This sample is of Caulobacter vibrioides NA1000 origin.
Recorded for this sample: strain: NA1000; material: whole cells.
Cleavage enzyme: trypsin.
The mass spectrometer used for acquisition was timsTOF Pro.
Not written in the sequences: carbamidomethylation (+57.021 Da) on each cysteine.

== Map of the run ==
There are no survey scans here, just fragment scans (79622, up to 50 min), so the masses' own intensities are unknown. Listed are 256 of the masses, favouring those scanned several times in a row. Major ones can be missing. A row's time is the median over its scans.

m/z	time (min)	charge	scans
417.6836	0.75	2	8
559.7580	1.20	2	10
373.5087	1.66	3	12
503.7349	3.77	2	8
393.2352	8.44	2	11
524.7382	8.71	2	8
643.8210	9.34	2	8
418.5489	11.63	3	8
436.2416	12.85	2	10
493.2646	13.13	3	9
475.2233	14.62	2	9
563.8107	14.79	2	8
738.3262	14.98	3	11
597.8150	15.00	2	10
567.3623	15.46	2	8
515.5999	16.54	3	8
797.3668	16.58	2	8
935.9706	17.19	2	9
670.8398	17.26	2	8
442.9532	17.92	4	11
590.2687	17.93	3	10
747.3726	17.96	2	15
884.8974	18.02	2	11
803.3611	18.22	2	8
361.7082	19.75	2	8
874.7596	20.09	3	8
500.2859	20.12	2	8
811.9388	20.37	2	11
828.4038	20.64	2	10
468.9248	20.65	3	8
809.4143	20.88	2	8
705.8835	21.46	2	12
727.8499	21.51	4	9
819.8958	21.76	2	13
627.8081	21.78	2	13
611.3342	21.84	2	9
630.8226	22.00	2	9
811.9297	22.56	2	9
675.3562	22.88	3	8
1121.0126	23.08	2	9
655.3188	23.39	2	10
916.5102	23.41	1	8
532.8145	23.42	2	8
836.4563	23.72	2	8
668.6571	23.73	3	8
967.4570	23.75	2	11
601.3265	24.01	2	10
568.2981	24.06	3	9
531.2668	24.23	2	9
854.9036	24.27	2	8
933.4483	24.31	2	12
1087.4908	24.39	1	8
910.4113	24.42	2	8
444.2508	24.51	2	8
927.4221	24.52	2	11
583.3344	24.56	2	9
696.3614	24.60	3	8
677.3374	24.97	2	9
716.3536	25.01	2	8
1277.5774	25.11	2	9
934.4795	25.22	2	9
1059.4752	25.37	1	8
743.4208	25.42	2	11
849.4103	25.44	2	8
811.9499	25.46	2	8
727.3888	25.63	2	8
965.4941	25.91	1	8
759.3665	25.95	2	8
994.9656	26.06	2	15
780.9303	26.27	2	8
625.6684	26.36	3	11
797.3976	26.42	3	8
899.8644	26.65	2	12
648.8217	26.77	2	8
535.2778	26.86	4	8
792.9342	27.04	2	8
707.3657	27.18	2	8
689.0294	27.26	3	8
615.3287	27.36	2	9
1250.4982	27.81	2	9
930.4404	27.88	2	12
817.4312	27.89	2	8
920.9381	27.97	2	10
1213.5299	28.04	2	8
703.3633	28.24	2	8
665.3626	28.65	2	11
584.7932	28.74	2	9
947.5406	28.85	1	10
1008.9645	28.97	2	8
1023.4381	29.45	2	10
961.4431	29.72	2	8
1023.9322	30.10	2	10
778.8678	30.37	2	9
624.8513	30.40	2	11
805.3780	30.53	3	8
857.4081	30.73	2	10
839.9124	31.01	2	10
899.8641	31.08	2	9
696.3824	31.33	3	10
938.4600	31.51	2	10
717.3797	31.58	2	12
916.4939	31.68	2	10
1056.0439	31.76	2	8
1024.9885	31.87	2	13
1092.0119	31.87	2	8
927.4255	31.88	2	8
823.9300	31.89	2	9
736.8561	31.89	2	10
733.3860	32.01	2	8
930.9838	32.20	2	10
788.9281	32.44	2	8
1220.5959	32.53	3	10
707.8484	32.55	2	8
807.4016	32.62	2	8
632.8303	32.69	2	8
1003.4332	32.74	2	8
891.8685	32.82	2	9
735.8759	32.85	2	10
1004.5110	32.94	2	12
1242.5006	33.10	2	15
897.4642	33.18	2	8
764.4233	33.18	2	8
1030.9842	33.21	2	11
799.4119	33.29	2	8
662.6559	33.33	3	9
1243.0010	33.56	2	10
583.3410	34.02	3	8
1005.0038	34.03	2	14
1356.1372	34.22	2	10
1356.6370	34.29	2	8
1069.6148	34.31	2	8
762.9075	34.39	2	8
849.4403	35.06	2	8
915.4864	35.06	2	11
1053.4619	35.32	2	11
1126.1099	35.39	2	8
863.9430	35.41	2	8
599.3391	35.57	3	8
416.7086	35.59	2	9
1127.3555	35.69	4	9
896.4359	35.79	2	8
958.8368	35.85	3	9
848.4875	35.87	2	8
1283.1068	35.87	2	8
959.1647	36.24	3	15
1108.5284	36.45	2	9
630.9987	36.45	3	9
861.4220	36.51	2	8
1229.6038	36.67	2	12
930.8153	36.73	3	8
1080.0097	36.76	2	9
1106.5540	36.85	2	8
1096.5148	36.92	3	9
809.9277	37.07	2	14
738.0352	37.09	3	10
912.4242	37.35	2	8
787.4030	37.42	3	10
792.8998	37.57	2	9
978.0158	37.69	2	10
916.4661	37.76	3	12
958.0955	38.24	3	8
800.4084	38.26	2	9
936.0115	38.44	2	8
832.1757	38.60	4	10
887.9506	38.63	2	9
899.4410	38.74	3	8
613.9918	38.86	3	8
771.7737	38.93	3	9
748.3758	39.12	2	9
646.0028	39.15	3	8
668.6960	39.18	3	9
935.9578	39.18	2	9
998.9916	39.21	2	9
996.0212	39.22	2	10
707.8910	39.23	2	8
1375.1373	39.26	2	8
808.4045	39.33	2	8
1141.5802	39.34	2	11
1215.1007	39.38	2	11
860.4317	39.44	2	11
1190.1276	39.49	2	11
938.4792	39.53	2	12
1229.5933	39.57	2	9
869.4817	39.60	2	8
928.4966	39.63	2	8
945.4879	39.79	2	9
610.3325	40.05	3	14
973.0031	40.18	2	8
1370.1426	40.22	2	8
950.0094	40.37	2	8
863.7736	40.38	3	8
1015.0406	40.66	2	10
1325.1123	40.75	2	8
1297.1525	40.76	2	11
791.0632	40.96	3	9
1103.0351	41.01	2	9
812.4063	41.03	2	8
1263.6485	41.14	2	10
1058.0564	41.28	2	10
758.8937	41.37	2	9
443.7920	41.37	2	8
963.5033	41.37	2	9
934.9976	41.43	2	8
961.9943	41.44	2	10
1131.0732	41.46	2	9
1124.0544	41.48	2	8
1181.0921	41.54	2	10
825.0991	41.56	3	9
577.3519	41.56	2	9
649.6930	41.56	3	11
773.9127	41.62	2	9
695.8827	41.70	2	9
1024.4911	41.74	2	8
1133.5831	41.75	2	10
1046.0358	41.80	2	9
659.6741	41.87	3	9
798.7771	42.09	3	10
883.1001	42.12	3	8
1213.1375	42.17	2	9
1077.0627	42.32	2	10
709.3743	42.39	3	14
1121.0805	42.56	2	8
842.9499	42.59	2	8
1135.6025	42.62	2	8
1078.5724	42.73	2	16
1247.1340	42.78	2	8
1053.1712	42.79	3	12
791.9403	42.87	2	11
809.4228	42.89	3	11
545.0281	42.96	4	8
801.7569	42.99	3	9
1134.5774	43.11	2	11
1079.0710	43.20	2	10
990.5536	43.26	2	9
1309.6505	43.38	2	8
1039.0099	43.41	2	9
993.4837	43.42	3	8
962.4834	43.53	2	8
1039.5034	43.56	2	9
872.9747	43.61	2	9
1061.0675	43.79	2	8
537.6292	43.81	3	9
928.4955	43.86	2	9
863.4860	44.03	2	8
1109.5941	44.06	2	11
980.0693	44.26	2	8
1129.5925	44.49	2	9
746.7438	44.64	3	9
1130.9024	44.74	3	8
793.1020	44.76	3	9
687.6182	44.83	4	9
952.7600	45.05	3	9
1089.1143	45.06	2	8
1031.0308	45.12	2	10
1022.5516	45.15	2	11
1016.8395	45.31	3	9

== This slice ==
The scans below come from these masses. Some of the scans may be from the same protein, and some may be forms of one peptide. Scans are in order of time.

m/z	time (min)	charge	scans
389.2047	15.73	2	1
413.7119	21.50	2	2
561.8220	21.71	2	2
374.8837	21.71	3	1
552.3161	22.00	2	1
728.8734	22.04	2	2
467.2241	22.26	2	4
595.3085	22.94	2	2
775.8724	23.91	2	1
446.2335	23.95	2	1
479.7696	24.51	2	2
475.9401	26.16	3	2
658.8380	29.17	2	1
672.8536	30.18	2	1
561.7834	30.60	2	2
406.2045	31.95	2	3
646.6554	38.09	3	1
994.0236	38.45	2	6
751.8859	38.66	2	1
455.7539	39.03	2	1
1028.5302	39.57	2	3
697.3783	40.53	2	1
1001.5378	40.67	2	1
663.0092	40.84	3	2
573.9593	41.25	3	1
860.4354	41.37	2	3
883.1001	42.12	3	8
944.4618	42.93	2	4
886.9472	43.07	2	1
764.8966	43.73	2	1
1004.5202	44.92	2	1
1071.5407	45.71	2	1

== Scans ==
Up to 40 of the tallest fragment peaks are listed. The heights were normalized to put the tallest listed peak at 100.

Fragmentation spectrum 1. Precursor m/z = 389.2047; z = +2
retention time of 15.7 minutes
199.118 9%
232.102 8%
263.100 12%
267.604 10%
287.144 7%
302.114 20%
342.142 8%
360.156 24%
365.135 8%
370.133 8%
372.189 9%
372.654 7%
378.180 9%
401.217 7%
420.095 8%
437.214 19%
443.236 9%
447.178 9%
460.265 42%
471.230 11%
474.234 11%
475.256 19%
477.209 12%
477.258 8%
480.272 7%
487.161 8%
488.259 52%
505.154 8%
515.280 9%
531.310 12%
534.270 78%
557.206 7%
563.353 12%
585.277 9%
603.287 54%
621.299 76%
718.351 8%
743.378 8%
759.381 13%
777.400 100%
Fragment ions: no ion series assigned
Interpretation: not identified

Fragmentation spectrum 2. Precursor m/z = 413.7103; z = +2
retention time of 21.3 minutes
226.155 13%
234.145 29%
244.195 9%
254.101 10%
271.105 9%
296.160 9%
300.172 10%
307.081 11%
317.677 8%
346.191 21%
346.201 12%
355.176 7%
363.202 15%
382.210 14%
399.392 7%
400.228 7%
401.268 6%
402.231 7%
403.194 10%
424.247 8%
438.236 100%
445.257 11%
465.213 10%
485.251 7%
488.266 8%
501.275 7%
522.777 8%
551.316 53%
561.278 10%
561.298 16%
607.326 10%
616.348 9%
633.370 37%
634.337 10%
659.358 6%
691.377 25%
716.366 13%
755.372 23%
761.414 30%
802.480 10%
Fragment ions: 234.145 [y2] | 363.202 [y3-H2O] | 382.210 [b5-CH4SO] | 438.236 [y4] | 465.213 [int. M(+15.99)IGF] | 551.316 [y5] | 691.377 [y7-CH4SO] | 755.372 [y7]
Interpretation: AGM(+15.99)IGFSK - 99%
Protein: 3-oxoacyl-[acyl-carrier-protein] reductase (CCNA_01747, A0A0H3C8Q3)

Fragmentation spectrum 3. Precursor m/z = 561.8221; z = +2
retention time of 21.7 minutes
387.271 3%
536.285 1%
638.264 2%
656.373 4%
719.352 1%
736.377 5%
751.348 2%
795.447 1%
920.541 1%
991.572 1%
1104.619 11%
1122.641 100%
Fragment ions: 387.271 [y3] | 656.373 [y6] | 719.352 [b7-NH3] | 736.377 [b7] | 795.447 [y7-NH3] | 991.572 [y9-NH3] | 1122.641 [parent]
Interpretation: NPVRPGDVIR - 60%
Protein: 3-hydroxyacyl-[acyl-carrier-protein] dehydratase FabZ (fabZ, B8GWR2), if the peptide is right

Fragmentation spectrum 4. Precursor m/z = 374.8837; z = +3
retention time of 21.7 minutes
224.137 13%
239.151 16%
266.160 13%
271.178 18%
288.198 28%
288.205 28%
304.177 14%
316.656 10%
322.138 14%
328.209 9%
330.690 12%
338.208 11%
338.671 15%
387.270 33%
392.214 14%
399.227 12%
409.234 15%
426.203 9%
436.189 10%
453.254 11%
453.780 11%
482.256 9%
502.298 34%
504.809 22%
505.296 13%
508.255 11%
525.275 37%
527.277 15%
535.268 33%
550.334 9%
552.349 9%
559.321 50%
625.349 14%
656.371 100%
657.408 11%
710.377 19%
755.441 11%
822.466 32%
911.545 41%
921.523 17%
Fragment ions: 271.178 [y2-NH3] | 288.205 [y2] | 387.270 [y3] | 502.298 [y4] | 504.809 [y9++] | 559.321 [y5] | 656.371 [y6] | 911.545 [y8]
Interpretation: NPVRPGDVIR - 98%
Protein: 3-hydroxyacyl-[acyl-carrier-protein] dehydratase FabZ (fabZ, B8GWR2)

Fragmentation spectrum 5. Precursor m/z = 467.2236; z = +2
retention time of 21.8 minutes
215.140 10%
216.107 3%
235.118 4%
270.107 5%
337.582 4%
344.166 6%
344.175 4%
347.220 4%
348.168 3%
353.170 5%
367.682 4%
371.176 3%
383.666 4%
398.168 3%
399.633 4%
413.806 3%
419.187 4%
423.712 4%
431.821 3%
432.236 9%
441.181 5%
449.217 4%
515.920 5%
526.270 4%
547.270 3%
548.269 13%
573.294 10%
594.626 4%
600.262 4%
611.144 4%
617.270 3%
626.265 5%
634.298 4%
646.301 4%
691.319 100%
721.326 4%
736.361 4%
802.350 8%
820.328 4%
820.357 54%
Fragment ions: 215.140 [a2] | 344.175 [y2-NH3] | 432.236 [y3] | 547.270 [y4] | 617.270 [y5-NH3] | 634.298 [y5] | 691.319 [y6] | 802.350 [y7-H2O] | 820.357 [y7]
Interpretation: IEGSDAWR - 99%
Protein: DadA-related amino acid oxidase (CCNA_02414, A0A0H3C908)

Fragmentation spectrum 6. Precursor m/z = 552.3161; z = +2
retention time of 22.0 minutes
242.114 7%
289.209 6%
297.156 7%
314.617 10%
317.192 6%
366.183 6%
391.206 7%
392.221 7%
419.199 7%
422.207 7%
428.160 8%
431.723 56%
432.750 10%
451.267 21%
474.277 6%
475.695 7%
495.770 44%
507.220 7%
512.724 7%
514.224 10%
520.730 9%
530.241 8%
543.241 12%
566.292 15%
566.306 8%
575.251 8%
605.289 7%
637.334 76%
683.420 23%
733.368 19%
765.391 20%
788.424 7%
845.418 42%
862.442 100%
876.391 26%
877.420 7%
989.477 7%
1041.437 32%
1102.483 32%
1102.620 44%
Fragment ions: 297.156 [int. PQA] | 431.723 [y7++] | 451.267 [y3] | 495.770 [y8++] | 566.292 [y4] | 637.334 [y5] | 765.391 [y6] | 845.418 [y7-NH3] | 862.442 [y7]
Interpretation: LKPQADYLR - 99%
Protein: 3-oxoacyl-(Acyl-carrier-protein) synthase III (CCNA_00908, A0A0H3C4X0)

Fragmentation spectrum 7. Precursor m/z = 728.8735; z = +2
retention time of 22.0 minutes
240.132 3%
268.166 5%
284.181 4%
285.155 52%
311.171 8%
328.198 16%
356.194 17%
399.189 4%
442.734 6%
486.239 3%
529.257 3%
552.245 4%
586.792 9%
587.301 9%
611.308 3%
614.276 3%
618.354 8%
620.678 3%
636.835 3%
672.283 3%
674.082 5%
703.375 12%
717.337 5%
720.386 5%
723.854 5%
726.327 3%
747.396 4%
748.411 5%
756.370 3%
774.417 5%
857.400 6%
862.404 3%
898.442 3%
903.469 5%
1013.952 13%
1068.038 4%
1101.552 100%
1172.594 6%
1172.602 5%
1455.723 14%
Fragment ions: 285.155 [b4] | 311.171 [int. AAAP] | 328.198 [a5] | 356.194 [b5] | 399.189 [int. APTE] | 586.792 [y12++] | 703.375 [y7] | 774.417 [y8] | 903.469 [y9] | 1101.552 [y11] | 1172.594 [y12]
Interpretation: AAAAAPTEAGGTEAIR - 90%
Protein: Tetratricopeptide repeat family protein (CCNA_01396, A0A0H3C996)

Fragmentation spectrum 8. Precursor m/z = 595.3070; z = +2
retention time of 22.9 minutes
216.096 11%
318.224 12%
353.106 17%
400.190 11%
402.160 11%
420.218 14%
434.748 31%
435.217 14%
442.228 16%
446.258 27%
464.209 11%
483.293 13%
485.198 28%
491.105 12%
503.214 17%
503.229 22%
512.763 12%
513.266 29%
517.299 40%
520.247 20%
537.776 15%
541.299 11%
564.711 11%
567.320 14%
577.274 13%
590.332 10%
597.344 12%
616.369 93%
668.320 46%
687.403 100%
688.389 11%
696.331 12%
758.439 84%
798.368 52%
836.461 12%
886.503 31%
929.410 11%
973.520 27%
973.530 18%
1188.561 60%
Fragment ions: 434.748 [y9-H2O++] | 446.258 [y4] | 485.198 [b5-H2O] | 503.214 [b5] | 517.299 [y5] | 616.369 [y6] | 687.403 [y7] | 758.439 [y8] | 886.503 [y9] | 973.530 [y10]
Interpretation: DTSQAAVAEAVK - 99%
Protein: PF03932 family protein CutC (cutC, B8GZC1)

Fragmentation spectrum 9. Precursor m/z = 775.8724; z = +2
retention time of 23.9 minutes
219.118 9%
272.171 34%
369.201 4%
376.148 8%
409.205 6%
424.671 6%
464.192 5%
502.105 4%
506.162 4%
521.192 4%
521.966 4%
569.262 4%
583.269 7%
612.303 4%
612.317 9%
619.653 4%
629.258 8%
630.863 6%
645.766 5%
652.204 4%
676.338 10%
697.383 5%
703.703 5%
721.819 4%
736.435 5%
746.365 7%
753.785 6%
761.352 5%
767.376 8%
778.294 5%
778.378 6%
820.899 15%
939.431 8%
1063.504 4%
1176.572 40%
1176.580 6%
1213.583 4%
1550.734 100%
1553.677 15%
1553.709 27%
Fragment ions: 272.171 [y2] | 464.192 [b5-H2O] | 612.303 [y6] | 629.258 [b6] | 939.431 [b10] | 1213.583 [y13]
Interpretation: EAHGSFGGPVPGADPR - 90%
Protein: PF03932 family protein CutC (cutC, B8GZC1)

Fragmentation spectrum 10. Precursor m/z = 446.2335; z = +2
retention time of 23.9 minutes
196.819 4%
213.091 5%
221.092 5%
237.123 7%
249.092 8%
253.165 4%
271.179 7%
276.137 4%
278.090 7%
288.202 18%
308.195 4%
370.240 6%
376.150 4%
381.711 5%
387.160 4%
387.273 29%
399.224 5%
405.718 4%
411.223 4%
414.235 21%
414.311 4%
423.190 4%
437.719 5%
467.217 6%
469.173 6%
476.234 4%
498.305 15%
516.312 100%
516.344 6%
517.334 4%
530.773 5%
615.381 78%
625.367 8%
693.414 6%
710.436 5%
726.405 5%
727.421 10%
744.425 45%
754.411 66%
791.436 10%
Fragment ions: 249.092 [a2] | 271.179 [y2-NH3] | 288.202 [y2] | 308.195 [y5++] | 370.240 [y3-NH3] | 376.150 [b3] | 387.273 [y3] | 414.235 [parent-CH4SO++] | 437.719 [parent-NH3++] | 498.305 [y4-H2O] | 516.312 [y4] | 615.381 [y5] | 726.405 [y6-H2O] | 744.425 [y6]
Interpretation: M(+15.99)EVEVLR - 99%
Protein: 3-hydroxyacyl-[acyl-carrier-protein] dehydratase FabZ (fabZ, B8GWR2)

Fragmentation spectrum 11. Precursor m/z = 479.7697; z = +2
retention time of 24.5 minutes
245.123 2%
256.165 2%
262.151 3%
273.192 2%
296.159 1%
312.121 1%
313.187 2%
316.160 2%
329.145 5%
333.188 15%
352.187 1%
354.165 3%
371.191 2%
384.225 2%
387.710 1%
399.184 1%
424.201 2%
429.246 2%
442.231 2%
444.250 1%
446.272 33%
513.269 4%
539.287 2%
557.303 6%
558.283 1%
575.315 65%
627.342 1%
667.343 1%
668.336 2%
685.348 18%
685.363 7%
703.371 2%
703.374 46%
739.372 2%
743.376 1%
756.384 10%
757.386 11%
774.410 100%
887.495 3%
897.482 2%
Fragment ions: 245.123 [y2-NH3] | 256.165 [b3] | 262.151 [y2] | 313.187 [int. LAQ] | 316.160 [y3-NH3] | 329.145 [int. AQE] | 333.188 [y3] | 352.187 [y6++] | 371.191 [int. QEL] | 384.225 [b4] | 387.710 [y7++] | 429.246 [y4-NH3] | 442.231 [int. LAQE] | 444.250 [y8++] | 446.272 [y4] | 513.269 [b5] | 557.303 [y5-H2O] | 558.283 [y5-NH3] | 575.315 [y5] | 685.363 [y6-H2O] | 703.374 [y6] | 757.386 [y7-NH3] | 774.410 [y7] | 887.495 [y8]
Interpretation: ALAQELASR - 99%
Protein: 3-oxoacyl-[acyl-carrier-protein] reductase (CCNA_01747, A0A0H3C8Q3)

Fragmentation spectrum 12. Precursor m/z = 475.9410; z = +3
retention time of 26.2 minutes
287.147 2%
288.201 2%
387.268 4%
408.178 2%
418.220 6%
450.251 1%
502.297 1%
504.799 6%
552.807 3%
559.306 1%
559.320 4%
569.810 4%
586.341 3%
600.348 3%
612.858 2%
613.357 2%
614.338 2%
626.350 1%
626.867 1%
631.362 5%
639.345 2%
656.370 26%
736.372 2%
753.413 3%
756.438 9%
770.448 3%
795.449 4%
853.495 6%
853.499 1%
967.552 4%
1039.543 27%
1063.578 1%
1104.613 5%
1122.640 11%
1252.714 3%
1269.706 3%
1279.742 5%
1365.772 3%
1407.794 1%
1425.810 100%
Compared with scan 4, the neutral mass is about 303.17 Da heavier. Shared peaks include scan 4's y2, y3, y4, y5, y6 and y9++.
Fragment ions: 287.147 [b2-NH3] | 288.201 [y2] | 387.268 [y3] | 418.220 [b3] | 502.297 [y4] | 504.799 [y9++] | 552.807 [y10-H2O++] | 559.320 [y5] | 569.810 [b10++] | 586.341 [a5] | 614.338 [b5] | 626.350 [b11++] | 631.362 [y11-NH3++] | 639.345 [y6-NH3] | 656.370 [y6] | 753.413 [b6-NH3] | 770.448 [b6] | 795.449 [y7-NH3] | 1039.543 [b9] | 1104.613 [y10-H2O] | 1122.640 [y10] | 1425.810 [parent]
Interpretation: FRNPVRPGDVIR - 99%
Protein: 3-hydroxyacyl-[acyl-carrier-protein] dehydratase FabZ (fabZ, B8GWR2)

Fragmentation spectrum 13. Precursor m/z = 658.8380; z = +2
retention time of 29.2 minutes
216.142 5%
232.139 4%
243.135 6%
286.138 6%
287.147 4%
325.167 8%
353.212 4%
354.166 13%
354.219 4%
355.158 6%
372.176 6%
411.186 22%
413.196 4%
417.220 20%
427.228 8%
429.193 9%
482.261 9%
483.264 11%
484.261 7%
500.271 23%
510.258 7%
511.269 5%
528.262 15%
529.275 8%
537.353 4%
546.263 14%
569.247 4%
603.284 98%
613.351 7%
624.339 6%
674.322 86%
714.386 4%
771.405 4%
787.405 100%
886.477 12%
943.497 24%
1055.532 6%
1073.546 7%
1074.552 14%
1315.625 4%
Fragment ions: 624.339 [b6-H2O] | 1055.532 [y9-H2O] | 1073.546 [y9]
Interpretation: SGVRIEGADAWR - 60%
Protein: a variant or close relative of DadA-related amino acid oxidase (CCNA_02414, A0A0H3C908), if the peptide is right
Looks chimeric with: ELEGVLAGEGQGR (2+, m/z 657.84): 232.139 [y2] | 243.135 [b2] | 372.176 [b3] | 417.220 [y4] | 546.263 [y5] | 603.284 [y6] | 674.322 [y7] | 787.405 [y8] | 886.477 [y9] | 943.497 [y10]

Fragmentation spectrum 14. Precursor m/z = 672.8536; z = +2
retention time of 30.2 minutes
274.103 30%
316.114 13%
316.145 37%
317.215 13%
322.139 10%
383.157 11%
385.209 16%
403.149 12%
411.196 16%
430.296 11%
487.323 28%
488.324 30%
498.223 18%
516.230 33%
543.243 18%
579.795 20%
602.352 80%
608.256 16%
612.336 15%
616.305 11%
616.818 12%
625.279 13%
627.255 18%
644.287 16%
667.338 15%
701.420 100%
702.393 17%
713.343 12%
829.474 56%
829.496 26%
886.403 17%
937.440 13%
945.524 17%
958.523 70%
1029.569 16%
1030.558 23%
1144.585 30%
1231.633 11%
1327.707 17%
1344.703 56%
Fragment ions: 274.103 [int. SDA] | 316.114 [int. DAE] | 316.145 [b3] | 317.215 [y3] | 385.209 [int. VDGL] | 430.296 [y4] | 487.323 [y5] | 498.223 [b5-H2O] | 516.230 [b5] | 602.352 [y6] | 616.305 [y12++] | 627.255 [b6-NH3] | 644.287 [b6] | 701.420 [y7] | 829.474 [y8] | 958.523 [y9] | 1029.569 [y10] | 1144.585 [y11] | 1231.633 [y12] | 1344.703 [parent]
Interpretation: LSDAEQVDGLVAK - 99%
Protein: 3-oxoacyl-[acyl-carrier-protein] reductase (CCNA_01747, A0A0H3C8Q3)

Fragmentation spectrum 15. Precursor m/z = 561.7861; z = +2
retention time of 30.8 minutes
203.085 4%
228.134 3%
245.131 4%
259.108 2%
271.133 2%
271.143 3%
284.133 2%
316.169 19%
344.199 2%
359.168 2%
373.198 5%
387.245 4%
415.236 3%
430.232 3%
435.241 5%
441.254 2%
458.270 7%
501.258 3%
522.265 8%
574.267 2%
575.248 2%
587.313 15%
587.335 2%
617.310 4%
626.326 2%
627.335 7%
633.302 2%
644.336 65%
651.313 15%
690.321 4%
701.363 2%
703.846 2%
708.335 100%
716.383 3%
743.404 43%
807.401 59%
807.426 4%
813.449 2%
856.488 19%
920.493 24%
Fragment ions: 203.085 [b2] | 245.131 [int. ML] | 316.169 [b3] | 344.199 [int. MLV] | 387.245 [a4] | 415.236 [b4] | 435.241 [y3] | 458.270 [y4-CH4SO] | 522.265 [y4] | 587.313 [y5-CH4SO] | 633.302 [y5-H2O] | 644.336 [y6-CH4SO] | 651.313 [y5] | 690.321 [y6-H2O] | 708.335 [y6] | 743.404 [y7-CH4SO] | 807.401 [y7] | 856.488 [y8-CH4SO] | 920.493 [y8]
Interpretation: AMLVGESLM(+15.99)R - 99%
Protein: Indole-3-glycerol phosphate synthase (trpC, B8GWP9)

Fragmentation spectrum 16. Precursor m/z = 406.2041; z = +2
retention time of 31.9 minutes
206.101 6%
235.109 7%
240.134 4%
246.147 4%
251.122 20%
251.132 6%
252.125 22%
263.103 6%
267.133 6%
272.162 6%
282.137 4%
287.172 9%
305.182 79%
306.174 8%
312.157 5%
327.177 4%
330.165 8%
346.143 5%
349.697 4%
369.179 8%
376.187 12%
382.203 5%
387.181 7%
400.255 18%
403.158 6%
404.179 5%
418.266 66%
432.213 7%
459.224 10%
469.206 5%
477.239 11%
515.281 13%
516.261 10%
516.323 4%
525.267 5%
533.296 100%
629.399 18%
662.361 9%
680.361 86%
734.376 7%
Fragment ions: 235.109 [int. FD-CO] | 251.122 [a2] | 263.103 [int. FD] | 272.162 [int. LTG] | 287.172 [y3-H2O] | 305.182 [y3] | 312.157 [int. DLT-H2O] | 330.165 [int. DLT] | 376.187 [int. FDL] | 400.255 [y4-H2O] | 418.266 [y4] | 515.281 [y5-H2O] | 516.261 [y5-NH3] | 533.296 [y5] | 662.361 [y6-H2O] | 680.361 [y6]
Interpretation: MFDLTGK - 99%
Protein: 3-oxoacyl-[acyl-carrier-protein] reductase (CCNA_01747, A0A0H3C8Q3)

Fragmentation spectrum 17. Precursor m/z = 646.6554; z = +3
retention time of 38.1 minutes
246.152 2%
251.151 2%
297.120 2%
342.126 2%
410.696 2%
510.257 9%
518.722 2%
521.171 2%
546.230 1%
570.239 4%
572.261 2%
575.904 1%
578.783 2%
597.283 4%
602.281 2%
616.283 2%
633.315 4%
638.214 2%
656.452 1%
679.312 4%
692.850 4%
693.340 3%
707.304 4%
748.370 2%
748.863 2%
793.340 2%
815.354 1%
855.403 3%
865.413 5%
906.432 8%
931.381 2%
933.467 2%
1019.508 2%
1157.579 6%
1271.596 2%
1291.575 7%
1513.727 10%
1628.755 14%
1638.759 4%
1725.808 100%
Fragment ions: 246.152 [y2] | 251.151 [int. HL] | 510.257 [y8++] | 570.239 [int. PDEID] | 578.783 [y9++] | 616.283 [y5-NH3] | 633.315 [y5] | 692.850 [y11++] | 707.304 [int. PDEIDH] | 748.370 [y12-H2O++] | 748.863 [y12-NH3++] | 793.340 [y6] | 906.432 [y7] | 1019.508 [y8] | 1271.596 [y10] | 1513.727 [y12] | 1628.755 [y13] | 1725.808 [y14]
Interpretation: IVPDEIDHLLCHYSAR - 99%
Protein: 3-oxoacyl-(Acyl-carrier-protein) synthase III (CCNA_00908, A0A0H3C4X0)

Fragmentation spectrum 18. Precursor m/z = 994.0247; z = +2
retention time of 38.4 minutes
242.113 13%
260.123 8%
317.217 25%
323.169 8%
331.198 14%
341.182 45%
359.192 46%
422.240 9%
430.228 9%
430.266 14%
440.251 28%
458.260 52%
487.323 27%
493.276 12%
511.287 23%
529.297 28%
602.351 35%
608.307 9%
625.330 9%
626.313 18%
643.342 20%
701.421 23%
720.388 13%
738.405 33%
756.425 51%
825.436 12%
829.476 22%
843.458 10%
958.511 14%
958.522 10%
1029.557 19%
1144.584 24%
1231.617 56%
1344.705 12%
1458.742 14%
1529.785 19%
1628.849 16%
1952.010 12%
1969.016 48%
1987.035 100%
Against scan 14, the neutral mass is about 642.34 Da heavier. Recurring here: that scan's y5, y6, y7, y8, y9, y10, y11 and y12.
Fragment ions: 242.113 [b3-H2O] | 260.123 [b3] | 317.217 [y3] | 331.198 [a4] | 341.182 [b4-H2O] | 359.192 [b4] | 430.266 [a5] | 440.251 [b5-H2O] | 458.260 [b5] | 487.323 [y5] | 511.287 [b6-H2O] | 529.297 [b6] | 602.351 [y6] | 625.330 [b7-H2O] | 626.313 [b7-NH3] | 643.342 [b7] | 701.421 [y7] | 756.425 [b8] | 829.476 [y8] | 843.458 [b9] | 958.511 [y19++] | 958.522 [y9] | 1029.557 [y10] | 1144.584 [y11] | 1231.617 [y12] | 1344.705 [y13] | 1458.742 [y14] | 1529.785 [y15] | 1628.849 [y16] | 1987.035 [parent]
Interpretation: ASTVVANLSDAEQVDGLVAK - 99%
Protein: 3-oxoacyl-[acyl-carrier-protein] reductase (CCNA_01747, A0A0H3C8Q3)

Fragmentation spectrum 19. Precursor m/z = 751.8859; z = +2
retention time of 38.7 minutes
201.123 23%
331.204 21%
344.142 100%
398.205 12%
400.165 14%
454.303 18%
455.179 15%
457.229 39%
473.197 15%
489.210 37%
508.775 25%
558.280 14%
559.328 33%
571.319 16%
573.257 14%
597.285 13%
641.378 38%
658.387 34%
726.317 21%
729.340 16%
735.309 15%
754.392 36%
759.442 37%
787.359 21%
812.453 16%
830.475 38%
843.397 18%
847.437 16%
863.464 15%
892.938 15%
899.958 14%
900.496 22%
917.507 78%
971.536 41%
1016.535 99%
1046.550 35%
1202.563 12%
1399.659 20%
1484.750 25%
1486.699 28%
Fragment ions: 201.123 [a2] | 331.204 [y3] | 344.142 [b3] | 457.229 [b4] | 559.328 [y5] | 571.319 [y11-H2O++] | 658.387 [y6] | 726.317 [b7-H2O] | 759.442 [y7] | 812.453 [y8-H2O] | 830.475 [y8] | 900.496 [y9-NH3] | 917.507 [y9] | 1046.550 [y10]
Interpretation: DLDLESATVEVGVR - 99%
Protein: DadA-related amino acid oxidase (CCNA_02414, A0A0H3C908)

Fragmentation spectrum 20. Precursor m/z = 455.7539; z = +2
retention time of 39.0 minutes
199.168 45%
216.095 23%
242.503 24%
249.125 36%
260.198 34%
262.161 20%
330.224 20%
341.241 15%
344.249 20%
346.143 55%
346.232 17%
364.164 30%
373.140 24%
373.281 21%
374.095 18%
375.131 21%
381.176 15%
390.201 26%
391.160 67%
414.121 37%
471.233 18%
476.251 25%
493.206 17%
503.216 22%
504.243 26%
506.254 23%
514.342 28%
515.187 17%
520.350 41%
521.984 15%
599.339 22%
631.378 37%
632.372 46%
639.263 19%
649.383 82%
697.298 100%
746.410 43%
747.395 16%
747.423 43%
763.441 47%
Fragment ions: no ion series assigned
Interpretation: no reliable match

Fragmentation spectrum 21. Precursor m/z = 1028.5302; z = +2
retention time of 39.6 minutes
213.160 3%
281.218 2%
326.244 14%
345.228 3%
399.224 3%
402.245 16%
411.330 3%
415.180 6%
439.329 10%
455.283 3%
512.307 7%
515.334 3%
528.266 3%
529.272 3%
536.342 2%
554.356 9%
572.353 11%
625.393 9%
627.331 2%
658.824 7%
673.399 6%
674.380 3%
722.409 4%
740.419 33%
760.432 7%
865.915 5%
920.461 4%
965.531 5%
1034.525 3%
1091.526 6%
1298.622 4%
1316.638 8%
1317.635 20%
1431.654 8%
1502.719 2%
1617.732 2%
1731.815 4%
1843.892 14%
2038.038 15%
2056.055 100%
Fragment ions: 213.160 [b2] | 326.244 [b3] | 345.228 [y3] | 402.245 [y4] | 411.330 [a4] | 415.180 [int. IDAD] | 439.329 [b4] | 455.283 [int. LLID] | 515.334 [y5] | 536.342 [b5-H2O] | 554.356 [b5] | 572.353 [y6] | 625.393 [b6] | 658.824 [y13++] | 673.399 [y7] | 722.409 [b7-H2O] | 740.419 [b7] | 760.432 [y8] | 865.915 [y17++] | 920.461 [y9] | 965.531 [b9] | 1091.526 [y11] | 1298.622 [y13-H2O] | 1316.638 [y13] | 1431.654 [y14] | 1617.732 [y16] | 1843.892 [y18] | 2056.055 [parent]
Interpretation: VLLIDADPQGNCSTGLGIGR - 99%
Protein: Chromosome partitioning protein ParA (parA, B8GW31)

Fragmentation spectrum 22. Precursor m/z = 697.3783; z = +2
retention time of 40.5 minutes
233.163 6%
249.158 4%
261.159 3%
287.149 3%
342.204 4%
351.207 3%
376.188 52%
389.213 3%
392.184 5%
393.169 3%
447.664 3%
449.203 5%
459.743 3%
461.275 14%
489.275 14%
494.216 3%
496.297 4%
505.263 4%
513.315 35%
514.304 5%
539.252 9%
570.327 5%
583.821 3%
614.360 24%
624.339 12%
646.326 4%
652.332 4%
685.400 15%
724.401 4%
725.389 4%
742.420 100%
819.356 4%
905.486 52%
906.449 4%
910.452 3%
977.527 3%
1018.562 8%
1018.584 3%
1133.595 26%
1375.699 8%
Fragment ions: 233.163 [a2] | 261.159 [b2] | 376.188 [b3] | 392.184 [int. DLY] | 449.203 [int. DLYG] | 461.275 [a4] | 489.275 [b4] | 513.315 [y4] | 539.252 [int. FDLY] | 614.360 [y5] | 624.339 [a5] | 652.332 [b5] | 685.400 [y6] | 724.401 [y7-H2O] | 725.389 [y7-NH3] | 742.420 [y7] | 905.486 [y8] | 1018.562 [y9] | 1133.595 [y10]
Interpretation: LFDLYGATPLQR - 99%
Protein: Taurine transport system permease protein tauC (tauC, A0A0H3CAJ5)

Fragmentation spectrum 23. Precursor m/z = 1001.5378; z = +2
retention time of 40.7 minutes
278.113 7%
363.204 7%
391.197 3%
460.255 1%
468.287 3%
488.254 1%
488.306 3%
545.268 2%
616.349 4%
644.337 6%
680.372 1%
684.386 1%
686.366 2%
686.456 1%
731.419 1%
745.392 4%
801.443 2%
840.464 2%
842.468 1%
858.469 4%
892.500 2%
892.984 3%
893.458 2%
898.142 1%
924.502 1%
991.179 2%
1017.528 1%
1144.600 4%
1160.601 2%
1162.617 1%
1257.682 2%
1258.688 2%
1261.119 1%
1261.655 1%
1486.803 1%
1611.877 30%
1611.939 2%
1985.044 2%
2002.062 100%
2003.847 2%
Fragment ions: 278.113 [b3] | 363.204 [a4] | 391.197 [b4] | 460.255 [a5] | 488.254 [b5] | 488.306 [y4] | 545.268 [b6] | 644.337 [b7] | 745.392 [b8] | 801.443 [y8] | 840.464 [b9-H2O] | 858.469 [b9] | 1144.600 [y12] | 1257.682 [y13] | 1258.688 [y13 isotope] | 1611.877 [y17] | 2002.062 [parent]
Interpretation: GYGLPGVTIGASQANGALDLK - 90%
Protein: PF03932 family protein CutC (cutC, B8GZC1)

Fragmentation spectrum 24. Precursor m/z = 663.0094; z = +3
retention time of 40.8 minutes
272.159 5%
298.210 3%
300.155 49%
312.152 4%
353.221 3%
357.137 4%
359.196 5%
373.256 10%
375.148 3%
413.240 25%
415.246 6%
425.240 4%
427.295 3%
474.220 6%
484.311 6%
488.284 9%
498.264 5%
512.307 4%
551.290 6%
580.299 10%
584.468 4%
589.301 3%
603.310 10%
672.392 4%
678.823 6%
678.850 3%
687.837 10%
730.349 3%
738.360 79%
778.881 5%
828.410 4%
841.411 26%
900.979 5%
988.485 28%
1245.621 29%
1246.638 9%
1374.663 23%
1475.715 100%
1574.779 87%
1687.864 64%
Fragment ions: 272.159 [a3] | 298.210 [int. ALL] | 300.155 [b3] | 373.256 [y3] | 375.148 [int. TESG] | 413.240 [b4] | 427.295 [int. LLVT] | 484.311 [a5] | 488.284 [y4] | 512.307 [b5] | 551.290 [y9++] | 603.310 [y5] | 687.837 [y12++] | 738.360 [y13++] | 841.411 [y7] | 900.979 [y16++] | 988.485 [y8] | 1245.621 [y11] | 1374.663 [y12] | 1475.715 [y13] | 1574.779 [y14] | 1687.864 [y15]
Interpretation: DALLVTESGIFTHDDVVR - 99%
Protein: Indole-3-glycerol phosphate synthase (trpC, B8GWP9)

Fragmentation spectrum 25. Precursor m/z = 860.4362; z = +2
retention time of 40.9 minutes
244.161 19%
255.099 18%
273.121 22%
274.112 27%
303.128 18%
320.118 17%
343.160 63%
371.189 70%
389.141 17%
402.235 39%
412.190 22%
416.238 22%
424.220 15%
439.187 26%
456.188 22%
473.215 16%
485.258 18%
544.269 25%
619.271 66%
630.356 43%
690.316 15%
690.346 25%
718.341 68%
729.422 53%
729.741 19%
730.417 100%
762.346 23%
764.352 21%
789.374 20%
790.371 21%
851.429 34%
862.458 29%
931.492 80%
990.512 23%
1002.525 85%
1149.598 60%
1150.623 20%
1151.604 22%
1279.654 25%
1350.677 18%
Fragment ions: 343.160 [int. AAEA] | 371.189 [b4] | 402.235 [y4] | 424.220 [b5-H2O] | 630.356 [y6] | 690.346 [a7] | 718.341 [b7] | 729.422 [y7] | 789.374 [b8] | 851.429 [parent-H2O++] | 931.492 [y9] | 1002.525 [y10] | 1149.598 [y11]
Interpretation: VAAEAEFAAMVVETGPK - 90%
Protein: 3-hydroxyacyl-[acyl-carrier-protein] dehydratase FabZ (fabZ, B8GWR2)

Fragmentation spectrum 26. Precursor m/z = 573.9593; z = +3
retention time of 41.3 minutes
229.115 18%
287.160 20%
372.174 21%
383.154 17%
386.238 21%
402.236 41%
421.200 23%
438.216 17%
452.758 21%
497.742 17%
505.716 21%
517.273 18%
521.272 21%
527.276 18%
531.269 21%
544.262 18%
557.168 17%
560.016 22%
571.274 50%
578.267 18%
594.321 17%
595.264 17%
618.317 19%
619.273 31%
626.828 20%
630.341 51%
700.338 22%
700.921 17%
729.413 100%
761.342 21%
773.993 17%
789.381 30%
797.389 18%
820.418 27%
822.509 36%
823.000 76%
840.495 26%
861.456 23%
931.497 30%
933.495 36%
Same neutral mass as scan 25, in a different charge state and at about the same time. The peaks in common include scan 25's b8, y4, y7 and y9.
Fragment ions: 402.236 [y4] | 571.274 [b6] | 630.341 [y6] | 700.338 [b7-H2O] | 729.413 [y7] | 789.381 [b8] | 931.497 [y9]
Interpretation: VAAEAEFAAMVVETGPK - 90%
Protein: 3-hydroxyacyl-[acyl-carrier-protein] dehydratase FabZ (fabZ, B8GWR2)

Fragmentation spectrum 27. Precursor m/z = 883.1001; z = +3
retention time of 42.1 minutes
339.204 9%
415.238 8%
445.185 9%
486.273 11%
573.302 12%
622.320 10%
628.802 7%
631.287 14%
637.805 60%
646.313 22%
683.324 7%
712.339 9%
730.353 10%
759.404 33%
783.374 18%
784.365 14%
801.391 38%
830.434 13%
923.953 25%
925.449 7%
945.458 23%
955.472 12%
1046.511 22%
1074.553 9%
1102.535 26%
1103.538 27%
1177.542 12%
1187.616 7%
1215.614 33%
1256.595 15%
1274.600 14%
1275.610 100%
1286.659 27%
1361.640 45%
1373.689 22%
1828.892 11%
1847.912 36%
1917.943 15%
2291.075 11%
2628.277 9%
Fragment ions: 339.204 [b4-H2O] | 445.185 [int. NCVA] | 486.273 [int. PGFIA] | 573.302 [int. PGFIAS] | 628.802 [y11-H2O++] | 631.287 [b6] | 637.805 [y11++] | 646.313 [y5] | 712.339 [b7-H2O] | 730.353 [b7] | 759.404 [y6] | 783.374 [b8-H2O] | 784.365 [b8-NH3] | 801.391 [b8] | 830.434 [y7] | 923.953 [y17++] | 945.458 [y8] | 955.472 [b10] | 1046.511 [y9] | 1102.535 [b11] | 1103.538 [b11 isotope] | 1177.542 [y10] | 1187.616 [a12] | 1215.614 [b12] | 1256.595 [y11-H2O] | 1274.600 [y11] | 1286.659 [b13] | 1361.640 [y12] | 1373.689 [b14] | 1828.892 [y17-H2O] | 1917.943 [y18] | 2291.075 [y21]
Interpretation: GVTVNCVAPGFIASPMTDALNEQQK - 99%
Protein: 3-oxoacyl-[acyl-carrier-protein] reductase (CCNA_01747, A0A0H3C8Q3)

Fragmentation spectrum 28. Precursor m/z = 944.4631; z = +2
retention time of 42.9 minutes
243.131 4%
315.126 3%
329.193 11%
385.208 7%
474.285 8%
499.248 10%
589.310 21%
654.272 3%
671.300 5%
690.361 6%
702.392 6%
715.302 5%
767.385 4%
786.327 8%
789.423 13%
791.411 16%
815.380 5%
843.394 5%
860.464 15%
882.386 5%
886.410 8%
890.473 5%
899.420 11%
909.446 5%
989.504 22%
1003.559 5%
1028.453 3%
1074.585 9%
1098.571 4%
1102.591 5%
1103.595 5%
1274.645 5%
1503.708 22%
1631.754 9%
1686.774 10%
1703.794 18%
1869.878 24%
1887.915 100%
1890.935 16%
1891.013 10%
Fragment ions: no ion series assigned
Interpretation: unknown
Several fragments fit a peptide of similar m/z: IEVDSDGVALVTFDVPGR (2+, m/z 944.99): 329.193 [y3] | 690.361 [y6] | 815.380 [b8] | 886.410 [b9] | 890.473 [y8] | 1003.559 [y9] | 1098.571 [b11]

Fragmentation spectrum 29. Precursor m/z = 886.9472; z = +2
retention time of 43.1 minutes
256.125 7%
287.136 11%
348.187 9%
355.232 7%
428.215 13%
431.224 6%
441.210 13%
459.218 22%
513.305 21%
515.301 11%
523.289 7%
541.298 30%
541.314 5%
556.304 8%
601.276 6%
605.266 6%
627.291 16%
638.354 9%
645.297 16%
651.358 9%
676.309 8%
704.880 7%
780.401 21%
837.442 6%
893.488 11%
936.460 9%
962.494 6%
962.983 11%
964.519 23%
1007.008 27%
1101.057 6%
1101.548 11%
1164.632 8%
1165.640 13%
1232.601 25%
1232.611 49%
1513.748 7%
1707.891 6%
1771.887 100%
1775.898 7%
Fragment ions: 355.232 [b4] | 513.305 [a6] | 523.289 [b6-H2O] | 541.298 [b6] | 605.266 [y4] | 638.354 [b7] | 676.309 [y5] | 837.442 [b10] | 936.460 [y7] | 1232.601 [y11] | 1513.748 [y14-H2O]
Interpretation: LGALGEPAGAFIAEDWR - 90%
Protein: DadA-related amino acid oxidase (CCNA_02414, A0A0H3C908)
Looks chimeric with: TATGQWSTDSDVLESLALEHELPR (3+, m/z 885.77): 459.218 [b5] | 645.297 [b6] | 651.358 [y5] | 780.401 [y6] | 893.488 [y7] | 964.519 [y8] | 1164.632 [y10] | 1707.891 [y15]

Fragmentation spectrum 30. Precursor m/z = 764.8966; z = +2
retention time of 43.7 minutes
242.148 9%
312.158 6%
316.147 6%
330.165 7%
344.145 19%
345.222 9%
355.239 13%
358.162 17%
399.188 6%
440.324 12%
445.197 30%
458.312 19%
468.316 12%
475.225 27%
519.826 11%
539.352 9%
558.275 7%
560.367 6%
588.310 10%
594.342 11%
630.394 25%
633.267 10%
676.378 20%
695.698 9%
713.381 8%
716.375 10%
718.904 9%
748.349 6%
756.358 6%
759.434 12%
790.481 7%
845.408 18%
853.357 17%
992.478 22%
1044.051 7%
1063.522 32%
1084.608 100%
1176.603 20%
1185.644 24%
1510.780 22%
Fragment ions: 312.158 [int. DLT-H2O] | 316.147 [a3] | 330.165 [int. DLT] | 344.145 [b3] | 345.222 [y3] | 358.162 [int. DLE] | 445.197 [b4] | 458.312 [y4] | 630.394 [y6] | 759.434 [y7] | 1084.608 [y10] | 1185.644 [y11]
Interpretation: DDLTPDLEATLGLR - 90%
Protein: DadA-related amino acid oxidase (CCNA_02414, A0A0H3C908)

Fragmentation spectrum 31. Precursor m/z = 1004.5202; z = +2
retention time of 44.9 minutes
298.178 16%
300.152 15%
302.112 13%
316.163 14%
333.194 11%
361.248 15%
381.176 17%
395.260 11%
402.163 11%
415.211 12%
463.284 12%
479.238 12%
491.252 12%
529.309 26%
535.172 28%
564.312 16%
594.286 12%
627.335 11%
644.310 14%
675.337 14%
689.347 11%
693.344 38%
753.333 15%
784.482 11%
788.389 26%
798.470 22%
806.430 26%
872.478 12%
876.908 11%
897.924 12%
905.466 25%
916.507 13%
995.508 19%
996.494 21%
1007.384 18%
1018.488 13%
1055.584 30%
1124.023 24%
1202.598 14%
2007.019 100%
Fragment ions: 298.178 [b3-H2O] | 491.252 [int. LYDV] | 594.286 [b5] | 675.337 [b6-H2O] | 693.344 [b6] | 798.470 [y8] | 806.430 [b7] | 995.508 [parent-H2O++] | 1055.584 [y11] | 1202.598 [y12]
Interpretation: TTLYDVLM(+15.99)GEAPVVDAAVK - 90%
Protein: Chromosome partitioning protein ParA (parA, B8GW31)

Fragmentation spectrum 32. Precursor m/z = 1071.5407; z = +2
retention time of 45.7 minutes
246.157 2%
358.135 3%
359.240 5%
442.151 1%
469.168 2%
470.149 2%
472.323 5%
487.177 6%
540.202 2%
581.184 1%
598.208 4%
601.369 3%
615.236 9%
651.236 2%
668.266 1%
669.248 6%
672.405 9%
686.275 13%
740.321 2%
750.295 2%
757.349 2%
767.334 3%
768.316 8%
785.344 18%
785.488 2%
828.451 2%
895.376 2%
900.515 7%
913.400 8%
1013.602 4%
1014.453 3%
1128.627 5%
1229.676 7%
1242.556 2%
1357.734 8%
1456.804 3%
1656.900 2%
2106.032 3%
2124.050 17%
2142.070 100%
Fragment ions: 246.157 [y2] | 358.135 [b4] | 359.240 [y3] | 469.168 [b5-H2O] | 470.149 [b5-NH3] | 472.323 [y4] | 487.177 [b5] | 598.208 [b6-NH3] | 601.369 [y5] | 615.236 [b6] | 668.266 [b7-H2O] | 669.248 [b7-NH3] | 672.405 [y6] | 686.275 [b7] | 757.349 [a8] | 767.334 [b8-H2O] | 768.316 [b8-NH3] | 785.344 [b8] | 785.488 [y7] | 828.451 [y15++] | 900.515 [y8] | 913.400 [b9] | 1013.602 [y9] | 1014.453 [b10] | 1128.627 [y10] | 1229.676 [y11] | 1242.556 [b12] | 1357.734 [y12] | 1456.804 [y13] | 2142.070 [parent]
Interpretation: GDNAEQAVQTDIDIAEILAR - 99%
Protein: 3-hydroxyacyl-[acyl-carrier-protein] dehydratase FabZ (fabZ, B8GWR2)

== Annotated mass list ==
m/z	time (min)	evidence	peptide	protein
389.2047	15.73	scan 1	unknown	-
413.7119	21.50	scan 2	AGM(+15.99)IGFSK	3-oxoacyl-[acyl-carrier-protein] reductase (A0A0H3C8Q3)
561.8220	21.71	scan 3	NPVRPGDVIR (uncertain)	fabZ, if the peptide is right
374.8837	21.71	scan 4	NPVRPGDVIR	fabZ
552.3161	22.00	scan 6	LKPQADYLR	3-oxoacyl-(Acyl-carrier-protein) synthase III (A0A0H3C4X0)
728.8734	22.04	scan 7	AAAAAPTEAGGTEAIR	Tetratricopeptide repeat family protein (A0A0H3C996)
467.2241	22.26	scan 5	IEGSDAWR	DadA-related amino acid oxidase (A0A0H3C908)
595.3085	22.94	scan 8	DTSQAAVAEAVK	cutC
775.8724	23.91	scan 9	EAHGSFGGPVPGADPR	cutC
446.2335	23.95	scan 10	M(+15.99)EVEVLR	fabZ
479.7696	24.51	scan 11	ALAQELASR	3-oxoacyl-[acyl-carrier-protein] reductase (A0A0H3C8Q3)
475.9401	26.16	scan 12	FRNPVRPGDVIR	fabZ
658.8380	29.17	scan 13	SGVRIEGADAWR (uncertain)	a variant or close relative of DadA-related amino acid oxidase (A0A0H3C908), if the peptide is right
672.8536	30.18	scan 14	LSDAEQVDGLVAK	3-oxoacyl-[acyl-carrier-protein] reductase (A0A0H3C8Q3)
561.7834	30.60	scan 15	AMLVGESLM(+15.99)R	trpC
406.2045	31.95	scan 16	MFDLTGK	3-oxoacyl-[acyl-carrier-protein] reductase (A0A0H3C8Q3)
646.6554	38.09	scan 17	IVPDEIDHLLCHYSAR	3-oxoacyl-(Acyl-carrier-protein) synthase III (A0A0H3C4X0)
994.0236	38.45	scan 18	ASTVVANLSDAEQVDGLVAK	3-oxoacyl-[acyl-carrier-protein] reductase (A0A0H3C8Q3)
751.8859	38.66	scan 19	DLDLESATVEVGVR	DadA-related amino acid oxidase (A0A0H3C908)
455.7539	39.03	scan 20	unknown	-
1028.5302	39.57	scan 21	VLLIDADPQGNCSTGLGIGR	parA
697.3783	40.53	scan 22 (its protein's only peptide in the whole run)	LFDLYGATPLQR	tauC (rests on one peptide)
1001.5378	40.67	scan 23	GYGLPGVTIGASQANGALDLK	cutC
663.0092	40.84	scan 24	DALLVTESGIFTHDDVVR	trpC
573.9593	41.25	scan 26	VAAEAEFAAMVVETGPK	fabZ
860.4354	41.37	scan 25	VAAEAEFAAMVVETGPK	fabZ
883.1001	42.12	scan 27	GVTVNCVAPGFIASPMTDALNEQQK	3-oxoacyl-[acyl-carrier-protein] reductase (A0A0H3C8Q3)
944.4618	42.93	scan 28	unknown	-
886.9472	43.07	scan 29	LGALGEPAGAFIAEDWR	DadA-related amino acid oxidase (A0A0H3C908)
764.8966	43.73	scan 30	DDLTPDLEATLGLR	DadA-related amino acid oxidase (A0A0H3C908)
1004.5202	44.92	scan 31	TTLYDVLM(+15.99)GEAPVVDAAVK	parA
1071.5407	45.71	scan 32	GDNAEQAVQTDIDIAEILAR	fabZ

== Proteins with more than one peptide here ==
- Scans 2, 11, 14, 16, 18 and 27: 6 peptides of 3-oxoacyl-[acyl-carrier-protein] reductase (CCNA_01747, A0A0H3C8Q3). These scans cover residues 1-7, 54-73 and 158-199 of its 246 residues.
- Scans 4, 10, 12, 25, 26 and 32: 5 peptides of 3-hydroxyacyl-[acyl-carrier-protein] dehydratase FabZ (fabZ, B8GWR2). These scans cover residues 2-21, 106-124 and 142-158 of its 159 residues. Scan 3 may belong here too.
- Scans 5, 19, 29 and 30: 4 peptides of DadA-related amino acid oxidase (CCNA_02414, A0A0H3C908). These scans cover residues 96-103, 110-126, 238-251 and 260-273 of its 338 residues. Scan 13 may belong here too.
- Scans 6 and 17: 2 peptides of 3-oxoacyl-(Acyl-carrier-protein) synthase III (CCNA_00908, A0A0H3C4X0). These scans cover residues 179-187 and 287-302 of its 379 residues.
- Scans 8, 9 and 23: 3 peptides of PF03932 family protein CutC (cutC, B8GZC1). These scans cover residues 87-107, 199-214 and 229-240 of its 245 residues.
- Scans 15 and 24: 2 peptides of Indole-3-glycerol phosphate synthase (trpC, B8GWP9). These scans cover residues 215-232 and 240-249 of its 262 residues.
- Scans 21 and 31: 2 peptides of Chromosome partitioning protein ParA (parA, B8GW31). These scans cover residues 38-57 and 62-80 of its 267 residues.